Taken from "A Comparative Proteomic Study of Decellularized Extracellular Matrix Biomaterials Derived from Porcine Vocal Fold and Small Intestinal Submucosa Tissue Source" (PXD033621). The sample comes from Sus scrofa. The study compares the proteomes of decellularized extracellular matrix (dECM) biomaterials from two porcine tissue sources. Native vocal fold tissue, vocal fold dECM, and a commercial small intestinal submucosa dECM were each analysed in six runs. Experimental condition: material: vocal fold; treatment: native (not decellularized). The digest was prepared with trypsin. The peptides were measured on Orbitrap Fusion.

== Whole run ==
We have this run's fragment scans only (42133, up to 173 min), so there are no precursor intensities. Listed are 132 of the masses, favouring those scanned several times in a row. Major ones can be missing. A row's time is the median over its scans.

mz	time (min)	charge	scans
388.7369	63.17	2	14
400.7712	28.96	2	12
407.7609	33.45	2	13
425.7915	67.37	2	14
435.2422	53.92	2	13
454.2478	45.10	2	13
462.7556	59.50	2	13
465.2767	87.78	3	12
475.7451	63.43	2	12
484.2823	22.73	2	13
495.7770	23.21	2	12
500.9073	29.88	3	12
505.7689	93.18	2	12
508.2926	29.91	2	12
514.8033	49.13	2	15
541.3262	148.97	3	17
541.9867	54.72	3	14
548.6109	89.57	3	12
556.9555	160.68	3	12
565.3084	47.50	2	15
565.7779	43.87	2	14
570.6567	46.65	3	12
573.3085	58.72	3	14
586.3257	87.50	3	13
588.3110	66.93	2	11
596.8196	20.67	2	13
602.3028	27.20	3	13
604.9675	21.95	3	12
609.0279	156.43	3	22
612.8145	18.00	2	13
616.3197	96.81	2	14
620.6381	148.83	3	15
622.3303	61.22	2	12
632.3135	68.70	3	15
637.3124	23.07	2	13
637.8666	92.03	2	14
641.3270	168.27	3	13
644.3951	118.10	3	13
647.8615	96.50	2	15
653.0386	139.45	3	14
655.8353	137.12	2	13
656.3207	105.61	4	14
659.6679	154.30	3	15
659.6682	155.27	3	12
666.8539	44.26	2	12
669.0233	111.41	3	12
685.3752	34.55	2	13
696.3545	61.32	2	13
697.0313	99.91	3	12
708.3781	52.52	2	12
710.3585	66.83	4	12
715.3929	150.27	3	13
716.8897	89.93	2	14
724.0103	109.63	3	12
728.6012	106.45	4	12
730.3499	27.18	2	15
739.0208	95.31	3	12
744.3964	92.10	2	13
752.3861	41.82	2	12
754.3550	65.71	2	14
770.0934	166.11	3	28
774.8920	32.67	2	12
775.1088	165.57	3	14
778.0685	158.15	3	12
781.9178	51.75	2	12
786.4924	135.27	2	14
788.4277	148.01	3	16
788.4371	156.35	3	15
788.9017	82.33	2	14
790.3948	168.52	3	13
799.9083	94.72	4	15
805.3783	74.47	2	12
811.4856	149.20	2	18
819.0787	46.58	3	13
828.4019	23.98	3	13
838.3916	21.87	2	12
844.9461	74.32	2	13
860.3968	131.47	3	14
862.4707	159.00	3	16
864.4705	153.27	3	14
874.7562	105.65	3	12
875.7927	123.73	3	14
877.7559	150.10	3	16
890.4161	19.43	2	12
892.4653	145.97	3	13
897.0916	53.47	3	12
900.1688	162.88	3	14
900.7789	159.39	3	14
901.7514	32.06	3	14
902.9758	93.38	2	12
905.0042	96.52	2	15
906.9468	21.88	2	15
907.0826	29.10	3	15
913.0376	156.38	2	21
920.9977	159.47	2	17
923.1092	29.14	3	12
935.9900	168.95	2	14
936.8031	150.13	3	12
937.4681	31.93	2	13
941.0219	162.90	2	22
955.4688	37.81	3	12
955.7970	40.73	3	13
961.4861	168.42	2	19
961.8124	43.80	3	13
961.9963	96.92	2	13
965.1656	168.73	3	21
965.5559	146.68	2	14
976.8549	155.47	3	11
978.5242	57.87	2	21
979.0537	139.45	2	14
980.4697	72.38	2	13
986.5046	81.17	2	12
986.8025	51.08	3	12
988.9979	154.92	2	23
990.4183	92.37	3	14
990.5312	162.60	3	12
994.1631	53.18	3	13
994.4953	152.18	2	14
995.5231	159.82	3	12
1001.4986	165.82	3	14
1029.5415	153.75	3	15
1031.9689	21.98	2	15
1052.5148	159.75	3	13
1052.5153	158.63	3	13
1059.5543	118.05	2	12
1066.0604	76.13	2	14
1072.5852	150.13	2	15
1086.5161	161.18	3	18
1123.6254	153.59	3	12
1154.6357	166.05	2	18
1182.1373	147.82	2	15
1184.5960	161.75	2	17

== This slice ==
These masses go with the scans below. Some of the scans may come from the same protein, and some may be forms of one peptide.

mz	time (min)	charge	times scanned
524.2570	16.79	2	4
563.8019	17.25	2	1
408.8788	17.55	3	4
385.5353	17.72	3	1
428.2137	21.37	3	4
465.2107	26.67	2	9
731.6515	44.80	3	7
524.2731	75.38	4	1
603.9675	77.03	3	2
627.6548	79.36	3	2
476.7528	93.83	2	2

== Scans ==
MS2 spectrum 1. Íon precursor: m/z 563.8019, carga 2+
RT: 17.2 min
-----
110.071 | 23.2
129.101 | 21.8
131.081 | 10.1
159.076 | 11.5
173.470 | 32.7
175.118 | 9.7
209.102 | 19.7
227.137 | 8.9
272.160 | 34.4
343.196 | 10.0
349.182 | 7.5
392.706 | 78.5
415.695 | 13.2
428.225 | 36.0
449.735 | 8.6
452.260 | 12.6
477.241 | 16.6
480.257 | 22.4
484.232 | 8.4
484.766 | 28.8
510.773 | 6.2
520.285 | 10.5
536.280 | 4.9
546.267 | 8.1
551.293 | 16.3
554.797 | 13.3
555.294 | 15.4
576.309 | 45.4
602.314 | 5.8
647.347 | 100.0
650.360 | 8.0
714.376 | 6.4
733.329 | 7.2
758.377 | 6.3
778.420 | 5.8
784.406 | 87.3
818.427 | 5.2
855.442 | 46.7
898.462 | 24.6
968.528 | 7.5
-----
Peak annotations:
- 175.12: y1+ +R
- 349.18: y3+ +SS
- 477.24: y4+ +Q
- 576.31: y5+ +V
- 647.35: y6+ +A
- 784.41: y7+ +H
- 392.71: y7++
- 855.44: y8+ +A
- 428.23: y8++
- 968.53: y9+ +L
- 484.77: y9++
- 520.29: y10++ +A
- 159.08: b2+ +SA
- 272.16: b3+ +L
- 343.20: b4+ +A
- 480.26: b5+ +H
- 551.29: b6+ +A
- 650.36: b7+ +V
- 778.42: b8+ +Q
- 131.08: a2+
- 452.26: a5+
- 554.80: prec-H2O++
- 209.10: internal-AH
- 110.07: imm. H
- 555.29: prec-H2O++ isotope
Sequence: SALAHAVQSSR (99%)
Source protein: Myosin-1 (MYH1, Q9TV61) (or a close relative)

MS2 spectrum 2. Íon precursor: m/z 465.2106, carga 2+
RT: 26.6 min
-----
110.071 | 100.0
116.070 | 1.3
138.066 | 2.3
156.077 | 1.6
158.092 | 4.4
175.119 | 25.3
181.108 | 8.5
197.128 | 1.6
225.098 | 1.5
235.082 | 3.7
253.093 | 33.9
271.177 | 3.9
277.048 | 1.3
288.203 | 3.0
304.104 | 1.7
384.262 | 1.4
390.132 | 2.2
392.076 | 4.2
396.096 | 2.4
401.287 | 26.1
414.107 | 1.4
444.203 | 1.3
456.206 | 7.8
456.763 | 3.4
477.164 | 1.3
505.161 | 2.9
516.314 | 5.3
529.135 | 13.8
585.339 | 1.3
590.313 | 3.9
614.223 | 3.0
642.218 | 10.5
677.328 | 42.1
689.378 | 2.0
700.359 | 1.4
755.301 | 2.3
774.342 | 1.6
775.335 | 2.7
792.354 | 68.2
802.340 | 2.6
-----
Peak annotations:
- 175.12: y1+ +R
- 288.20: y2+ +L
- 401.29: y3+ +L
- 516.31: y4+ +D
- 677.33: y5+ +C[+58.0055]
- 792.35: y6+ +D
- 253.09: b2+ +HD
- 414.11: b3+ +C[+58.0055]
- 529.14: b4+ +D
- 642.22: b5+ +L
- 755.30: b6+ +L
- 158.09: y1-NH3+
- 271.18: y2-NH3+
- 384.26: y3-NH3+
- 774.34: y6-H2O+
- 775.34: y6-NH3+
- 235.08: b2-H2O+
- 396.10: b3-H2O+
- 225.10: a2+
- 614.22: a5+
- 456.21: prec-H2O++
- 277.05: internal-DC[+58.0055]
- 390.13: internal-C[+58.0055]DL
- 392.08: internal-DC[+58.0055]D
- 505.16: internal-DC[+58.0055]DL
- 110.07: imm. H
Sequence: HDC[+58.0055]DLLR (99%)
Source protein: Myosin-1 (MYH1, Q9TV61) (or a close relative)

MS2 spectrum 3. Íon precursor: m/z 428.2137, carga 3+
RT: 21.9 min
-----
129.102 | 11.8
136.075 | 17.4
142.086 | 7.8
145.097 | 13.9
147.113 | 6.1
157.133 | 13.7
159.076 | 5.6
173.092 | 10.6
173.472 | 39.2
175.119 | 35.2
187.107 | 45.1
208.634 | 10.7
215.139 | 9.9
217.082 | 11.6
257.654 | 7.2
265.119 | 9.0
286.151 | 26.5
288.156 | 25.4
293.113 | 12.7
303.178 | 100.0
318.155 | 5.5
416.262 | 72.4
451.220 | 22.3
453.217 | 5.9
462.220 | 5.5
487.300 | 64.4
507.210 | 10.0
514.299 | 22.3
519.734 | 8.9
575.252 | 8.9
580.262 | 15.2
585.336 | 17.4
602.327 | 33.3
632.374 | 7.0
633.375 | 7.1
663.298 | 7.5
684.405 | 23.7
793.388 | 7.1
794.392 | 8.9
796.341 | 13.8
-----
Peak annotations:
- 175.12: y1+ +R
- 303.18: y2+ +Q
- 416.26: y3+ +I
- 208.63: y3++
- 487.30: y4+ +A
- 602.33: y5+ +D
- 288.16: b2+ +TK[+58.0055]
- 451.22: b3+ +Y
- 580.26: b4+ +E
- 796.34: b6+ +TD
- 286.15: y2-NH3+
- 663.30: b5-H2O+
- 217.08: internal-TD
- 265.12: internal-YE-CO
- 293.11: internal-YE
- 136.08: imm. Y
Sequence: TK[+58.0055]YETDAIQR (75%)
Source protein: Myosin-1 (MYH1, Q9TV61) (or a close relative), if the peptide is right

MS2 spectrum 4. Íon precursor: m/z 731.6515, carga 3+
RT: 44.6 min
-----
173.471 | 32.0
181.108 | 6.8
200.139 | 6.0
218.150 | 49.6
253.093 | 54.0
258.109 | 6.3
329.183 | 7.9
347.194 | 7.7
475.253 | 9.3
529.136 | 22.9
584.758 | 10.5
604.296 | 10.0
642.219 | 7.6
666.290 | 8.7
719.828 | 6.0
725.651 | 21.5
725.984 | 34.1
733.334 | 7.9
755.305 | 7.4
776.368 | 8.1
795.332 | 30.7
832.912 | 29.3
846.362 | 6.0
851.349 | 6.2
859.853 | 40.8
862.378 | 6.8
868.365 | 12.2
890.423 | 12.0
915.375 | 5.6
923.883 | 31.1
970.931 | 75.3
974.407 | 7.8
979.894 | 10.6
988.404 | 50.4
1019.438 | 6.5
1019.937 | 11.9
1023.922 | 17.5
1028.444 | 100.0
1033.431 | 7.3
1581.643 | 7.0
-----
Compared with scan 2, the neutral mass is about 1263.53 Da heavier. Shared peaks include that scan's b2+, b4+, b5+ and b6+.
Peak annotations:
- 218.15: y2+ +AK
- 347.19: y3+ +E
- 475.25: y4+ +Q
- 604.30: y5+ +E
- 733.33: y6+ +E
- 862.38: y7+ +E
- 719.83: y11++
- 776.37: y12++ +L
- 832.91: y13++ +L
- 890.42: y14++ +D
- 970.93: y15++ +C[+58.0055]
- 1028.44: y16++ +D
- 253.09: b2+ +HD
- 529.14: b4+ +C[+58.0055]D
- 642.22: b5+ +L
- 755.31: b6+ +L
- 584.76: b9++ +REQ
- 666.29: b10++ +Y
- 795.33: b12++ +EE
- 859.85: b13++ +E
- 923.88: b14++ +Q
- 988.40: b15++ +E
- 1023.92: b16++ +A
- 200.14: y2-H2O+
- 329.18: y3-H2O+
- 1019.44: y16-H2O++
- 1019.94: y16-NH3++
- 915.38: b14-NH3++
- 979.89: b15-NH3++
- 725.65: prec-H2O+++
- 725.98: prec-NH3+++
- 258.11: internal-EQ
Sequence: HDC[+58.0055]DLLREQYEEEQEAK (99%)
Source protein: Myosin-1 (MYH1, Q9TV61) (or a close relative)

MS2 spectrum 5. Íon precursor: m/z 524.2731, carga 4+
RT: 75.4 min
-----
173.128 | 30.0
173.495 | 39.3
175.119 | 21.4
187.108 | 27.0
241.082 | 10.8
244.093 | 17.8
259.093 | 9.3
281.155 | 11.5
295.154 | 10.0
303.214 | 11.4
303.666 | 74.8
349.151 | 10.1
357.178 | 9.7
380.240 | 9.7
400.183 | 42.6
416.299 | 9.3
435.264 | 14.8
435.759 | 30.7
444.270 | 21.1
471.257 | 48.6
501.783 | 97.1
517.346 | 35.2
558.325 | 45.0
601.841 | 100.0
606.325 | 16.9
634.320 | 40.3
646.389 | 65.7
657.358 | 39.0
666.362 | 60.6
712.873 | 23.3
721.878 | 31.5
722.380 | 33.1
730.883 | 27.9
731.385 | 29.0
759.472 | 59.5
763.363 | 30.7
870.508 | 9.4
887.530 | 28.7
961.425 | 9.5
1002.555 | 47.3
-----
Peak annotations:
- 175.12: y1+ +R
- 303.21: y2+ +K
- 416.30: y3+ +L
- 517.35: y4+ +T
- 646.39: y5+ +E
- 759.47: y6+ +L
- 380.24: y6++
- 887.53: y7+ +Q
- 444.27: y7++
- 1002.56: y8+ +D
- 501.78: y8++
- 558.33: y9++ +L
- 601.84: y10++ +S
- 666.36: y11++ +E
- 730.88: y12++ +E
- 471.26: b4+
- 634.32: b5+ +Y
- 763.36: b6+ +E
- 870.51: y7-NH3+
- 435.26: y7-H2O++
- 435.76: y7-NH3++
- 657.36: y11-H2O++
- 721.88: y12-H2O++
- 961.43: b8-H2O+
- 606.33: a5+
- 241.08: internal-EE-H2O
- 244.09: internal-DQ
- 259.09: internal-EE
- 349.15: internal-NAY
- 357.18: internal-LDQ
- 722.38: y12-H2O++ isotope
- 731.39: y12++ isotope
Sequence: VK[+58.0055]NAYEESLDQLETLKR (70%)
Source protein: Myosin-1 (MYH1, Q9TV61) (or a close relative), if the peptide is right

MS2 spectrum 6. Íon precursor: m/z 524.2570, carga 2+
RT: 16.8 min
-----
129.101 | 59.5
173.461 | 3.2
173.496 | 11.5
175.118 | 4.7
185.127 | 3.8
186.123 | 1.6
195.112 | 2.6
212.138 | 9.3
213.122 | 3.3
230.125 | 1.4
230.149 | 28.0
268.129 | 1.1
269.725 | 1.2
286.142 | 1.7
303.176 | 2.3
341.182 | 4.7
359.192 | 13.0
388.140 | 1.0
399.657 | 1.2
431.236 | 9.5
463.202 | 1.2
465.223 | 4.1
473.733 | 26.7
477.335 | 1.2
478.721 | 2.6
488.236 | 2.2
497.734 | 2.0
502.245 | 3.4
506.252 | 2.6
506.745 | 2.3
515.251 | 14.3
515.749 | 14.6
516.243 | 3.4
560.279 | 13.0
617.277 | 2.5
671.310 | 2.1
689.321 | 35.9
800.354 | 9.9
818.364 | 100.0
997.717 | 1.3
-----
Peak annotations:
- 175.12: y1+ +R
- 303.18: y2+ +Q
- 431.24: y3+ +Q
- 560.28: y4+ +E
- 689.32: y5+ +E
- 818.36: y6+ +E
- 473.73: y7++ +K
- 230.15: b2+ +TK
- 359.19: b3+ +E
- 488.24: b4+ +E
- 617.28: b5+ +E
- 671.31: y5-H2O+
- 800.35: y6-H2O+
- 465.22: y7-NH3++
- 212.14: b2-H2O+
- 213.12: b2-NH3+
- 341.18: b3-H2O+
- 515.25: prec-H2O++
- 515.75: prec-NH3++
Sequence: TKEEEQQR (99%)
Source protein: Myosin-1 (MYH1, Q9TV61)

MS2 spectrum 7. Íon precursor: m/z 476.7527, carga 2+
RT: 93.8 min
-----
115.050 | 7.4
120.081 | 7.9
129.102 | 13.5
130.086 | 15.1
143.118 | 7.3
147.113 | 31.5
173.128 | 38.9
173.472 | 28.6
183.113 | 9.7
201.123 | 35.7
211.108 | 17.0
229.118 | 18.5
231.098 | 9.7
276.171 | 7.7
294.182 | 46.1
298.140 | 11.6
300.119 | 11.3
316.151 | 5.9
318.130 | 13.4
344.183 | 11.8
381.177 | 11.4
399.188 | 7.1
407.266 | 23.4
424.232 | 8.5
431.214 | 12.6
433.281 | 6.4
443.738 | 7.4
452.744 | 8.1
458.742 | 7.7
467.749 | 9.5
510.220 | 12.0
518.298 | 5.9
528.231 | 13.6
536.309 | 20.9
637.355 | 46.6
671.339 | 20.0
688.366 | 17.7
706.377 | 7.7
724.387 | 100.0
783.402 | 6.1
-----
Peak annotations:
- 147.11: y1+ +K
- 294.18: y2+ +F
- 407.27: y3+ +L
- 536.31: y4+ +E
- 637.36: y5+ +T
- 724.39: y6+ +S
- 229.12: b2+ +[+27.9949]-SL
- 316.15: b3+ +S
- 129.10: y1-H2O+
- 130.09: y1-NH3+
- 276.17: y2-H2O+
- 518.30: y4-H2O+
- 706.38: y6-H2O+
- 211.11: b2-H2O+
- 298.14: b3-H2O+
- 399.19: b4-H2O+
- 528.23: b5-H2O+
- 201.12: a2+
- 467.75: prec-H2O++
- 231.10: internal-TE
- 300.12: internal-STE-H2O
- 318.13: internal-STE
- 344.18: internal-TEL
- 431.21: internal-LSTE
- 120.08: imm. F
Sequence: [+27.9949]-SLSTELFK (45%); or [+27.9949]-SLSTEIFK (45%)
The sequence fits with Ile and with Leu.
Source protein: Myosin-1 (MYH1, Q9TV61) (or a close relative)

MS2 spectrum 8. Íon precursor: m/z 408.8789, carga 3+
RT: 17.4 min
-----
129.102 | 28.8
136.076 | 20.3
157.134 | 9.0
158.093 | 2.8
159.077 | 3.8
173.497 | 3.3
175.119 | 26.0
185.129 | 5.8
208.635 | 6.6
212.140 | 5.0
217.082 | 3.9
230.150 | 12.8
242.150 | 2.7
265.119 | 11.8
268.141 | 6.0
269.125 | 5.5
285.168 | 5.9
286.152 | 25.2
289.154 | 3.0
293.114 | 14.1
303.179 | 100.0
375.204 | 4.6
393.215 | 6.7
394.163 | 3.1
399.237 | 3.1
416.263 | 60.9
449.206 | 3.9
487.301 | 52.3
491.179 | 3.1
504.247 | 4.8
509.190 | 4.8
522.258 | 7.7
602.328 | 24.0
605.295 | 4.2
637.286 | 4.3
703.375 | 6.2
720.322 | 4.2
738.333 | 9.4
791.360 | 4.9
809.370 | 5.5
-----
Peak annotations:
- 175.12: y1+ +R
- 303.18: y2+ +Q
- 416.26: y3+ +I
- 208.64: y3++
- 487.30: y4+ +A
- 602.33: y5+ +D
- 703.38: y6+ +T
- 230.15: b2+ +TK
- 393.22: b3+ +Y
- 522.26: b4+ +E
- 738.33: b6+ +TD
- 809.37: b7+ +A
- 158.09: y1-NH3+
- 285.17: y2-H2O+
- 286.15: y2-NH3+
- 399.24: y3-NH3+
- 212.14: b2-H2O+
- 375.20: b3-H2O+
- 504.25: b4-H2O+
- 605.30: b5-H2O+
- 720.32: b6-H2O+
- 791.36: b7-H2O+
- 157.13: internal-AI-CO
- 185.13: internal-AI
- 217.08: internal-TD
- 242.15: internal-IQ
- 265.12: internal-YE-CO
- 293.11: internal-YE
- 394.16: internal-YET
- 509.19: internal-YETD
- 136.08: imm. Y
Sequence: TKYETDAIQR (98%)
Source protein: Myosin-1 (MYH1, Q9TV61) (or a close relative)

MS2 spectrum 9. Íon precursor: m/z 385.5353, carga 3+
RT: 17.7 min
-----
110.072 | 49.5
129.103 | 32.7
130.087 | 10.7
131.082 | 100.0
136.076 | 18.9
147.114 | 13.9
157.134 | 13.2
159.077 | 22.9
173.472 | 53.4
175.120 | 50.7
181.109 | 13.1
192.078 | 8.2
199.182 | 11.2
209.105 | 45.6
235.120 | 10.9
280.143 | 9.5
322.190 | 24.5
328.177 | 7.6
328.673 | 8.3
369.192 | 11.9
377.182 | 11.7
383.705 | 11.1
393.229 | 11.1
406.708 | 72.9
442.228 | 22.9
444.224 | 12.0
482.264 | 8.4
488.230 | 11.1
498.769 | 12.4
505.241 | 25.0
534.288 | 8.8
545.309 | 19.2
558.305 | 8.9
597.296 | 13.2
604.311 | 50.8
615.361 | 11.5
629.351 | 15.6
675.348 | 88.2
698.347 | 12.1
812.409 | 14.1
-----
Peak annotations:
- 175.12: y1+ +R
- 377.18: y3+ +S[+27.9949]S
- 505.24: y4+ +Q
- 604.31: y5+ +V
- 675.35: y6+ +A
- 812.41: y7+ +H
- 406.71: y7++
- 442.23: y8++ +A
- 498.77: y9++ +L
- 534.29: y10++ +A
- 159.08: b2+ +SA
- 131.08: a2+
- 181.11: internal-AH-CO
- 209.11: internal-AH
- 280.14: internal-AHA
- 322.19: internal-LAH
- 393.23: internal-ALAH
- 110.07: imm. H
Sequence: SALAHAVQS[+27.9949]SR (45%); or SALAHAVQSS[+27.9949]R (45%)
Positional isomers that this scan does not fully resolve.
Source protein: Myosin-1 (MYH1, Q9TV61) (or a close relative)

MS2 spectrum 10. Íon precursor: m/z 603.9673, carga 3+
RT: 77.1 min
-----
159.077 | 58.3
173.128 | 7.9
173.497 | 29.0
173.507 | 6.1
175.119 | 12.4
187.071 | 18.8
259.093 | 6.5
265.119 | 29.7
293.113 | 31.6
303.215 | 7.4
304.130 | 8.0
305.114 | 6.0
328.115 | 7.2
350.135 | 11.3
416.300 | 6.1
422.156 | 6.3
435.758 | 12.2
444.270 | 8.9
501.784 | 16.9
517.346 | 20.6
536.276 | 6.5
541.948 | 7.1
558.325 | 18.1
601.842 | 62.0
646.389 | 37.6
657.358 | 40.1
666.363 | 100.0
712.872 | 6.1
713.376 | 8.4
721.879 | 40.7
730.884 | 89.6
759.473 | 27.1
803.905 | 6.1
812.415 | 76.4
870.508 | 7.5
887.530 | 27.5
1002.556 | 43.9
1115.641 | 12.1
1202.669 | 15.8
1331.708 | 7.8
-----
Peak annotations:
- 175.12: y1+ +R
- 303.22: y2+ +K
- 416.30: y3+ +L
- 517.35: y4+ +T
- 646.39: y5+ +E
- 759.47: y6+ +L
- 887.53: y7+ +Q
- 444.27: y7++
- 1002.56: y8+ +D
- 501.78: y8++
- 1115.64: y9+ +L
- 558.33: y9++
- 1202.67: y10+ +S
- 601.84: y10++
- 1331.71: y11+ +E
- 666.36: y11++
- 730.88: y12++ +E
- 812.42: y13++ +Y
- 541.95: y13+++
- 187.07: b2+ +N[+0.9840]A
- 350.14: b3+ +Y
- 870.51: y7-NH3+
- 435.76: y7-NH3++
- 657.36: y11-H2O++
- 721.88: y12-H2O++
- 803.91: y13-NH3++
- 159.08: a2+
- 259.09: internal-EE
- 265.12: internal-YE-CO
- 293.11: internal-YE
- 422.16: internal-YEE
Sequence: N[+0.9840]AYEESLDQLETLKR (95%)
Source protein: Myosin-1 (MYH1, Q9TV61) (or a close relative)

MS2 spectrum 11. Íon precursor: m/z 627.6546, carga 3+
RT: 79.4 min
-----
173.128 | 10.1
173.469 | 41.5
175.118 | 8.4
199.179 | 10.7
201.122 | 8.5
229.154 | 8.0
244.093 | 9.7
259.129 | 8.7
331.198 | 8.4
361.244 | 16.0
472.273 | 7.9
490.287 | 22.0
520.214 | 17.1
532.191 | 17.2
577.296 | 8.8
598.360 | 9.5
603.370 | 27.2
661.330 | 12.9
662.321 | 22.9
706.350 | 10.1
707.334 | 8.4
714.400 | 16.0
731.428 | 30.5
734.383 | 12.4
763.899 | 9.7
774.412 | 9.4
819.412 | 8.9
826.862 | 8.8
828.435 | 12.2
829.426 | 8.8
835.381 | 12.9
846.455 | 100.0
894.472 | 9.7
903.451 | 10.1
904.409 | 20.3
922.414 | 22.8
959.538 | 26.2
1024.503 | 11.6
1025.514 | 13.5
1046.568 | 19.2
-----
Peak annotations:
- 361.24: y3+ +TLK
- 490.29: y4+ +E
- 603.37: y5+ +L
- 731.43: y6+ +Q
- 846.46: y7+ +D
- 959.54: y8+ +L
- 1046.57: y9+ +S
- 577.30: b5+
- 835.38: b7+ +EE
- 922.41: b8+ +S
- 472.27: y4-H2O+
- 714.40: y6-NH3+
- 829.43: y7-NH3+
- 904.41: b8-H2O+
- 173.13: internal-SL-CO
- 201.12: internal-SL
- 244.09: internal-DQ
Sequence: VKN[+0.9840]AYEESLDQLETLK (80%)
Source protein: Myosin-1 (MYH1, Q9TV61) (or a close relative), if the peptide is right

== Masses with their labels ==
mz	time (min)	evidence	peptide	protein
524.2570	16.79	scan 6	TKEEEQQR	MYH1
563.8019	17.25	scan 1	SALAHAVQSSR	MYH1 (or a close relative)
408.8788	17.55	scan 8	TKYETDAIQR	MYH1 (or a close relative)
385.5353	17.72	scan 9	SALAHAVQS[+27.9949]SR (site uncertain)	MYH1 (or a close relative)
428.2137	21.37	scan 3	TK[+58.0055]YETDAIQR (uncertain)	MYH1 (or a close relative), if the peptide is right
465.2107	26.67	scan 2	HDC[+58.0055]DLLR	MYH1 (or a close relative)
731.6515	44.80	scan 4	HDC[+58.0055]DLLREQYEEEQEAK	MYH1 (or a close relative)
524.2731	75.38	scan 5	VK[+58.0055]NAYEESLDQLETLKR (uncertain)	MYH1 (or a close relative), if the peptide is right
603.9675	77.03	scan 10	N[+0.9840]AYEESLDQLETLKR	MYH1 (or a close relative)
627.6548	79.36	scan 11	VKN[+0.9840]AYEESLDQLETLK (uncertain)	MYH1 (or a close relative), if the peptide is right
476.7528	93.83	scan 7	[+27.9949]-SLSTELFK (I or L uncertain)	MYH1 (or a close relative)

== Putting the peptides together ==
- Scans 1, 2, 4, 6, 7, 8, 9 and 10: 7 peptides of Myosin-1 (MYH1, Q9TV61). These scans cover residues 1265-1272, 1331-1358, 1377-1386, 1480-1487 and 1490-1504 of its 1939 residues. 6 of the peptides could also come from a close relative. Scans 3, 5 and 11 may belong here too.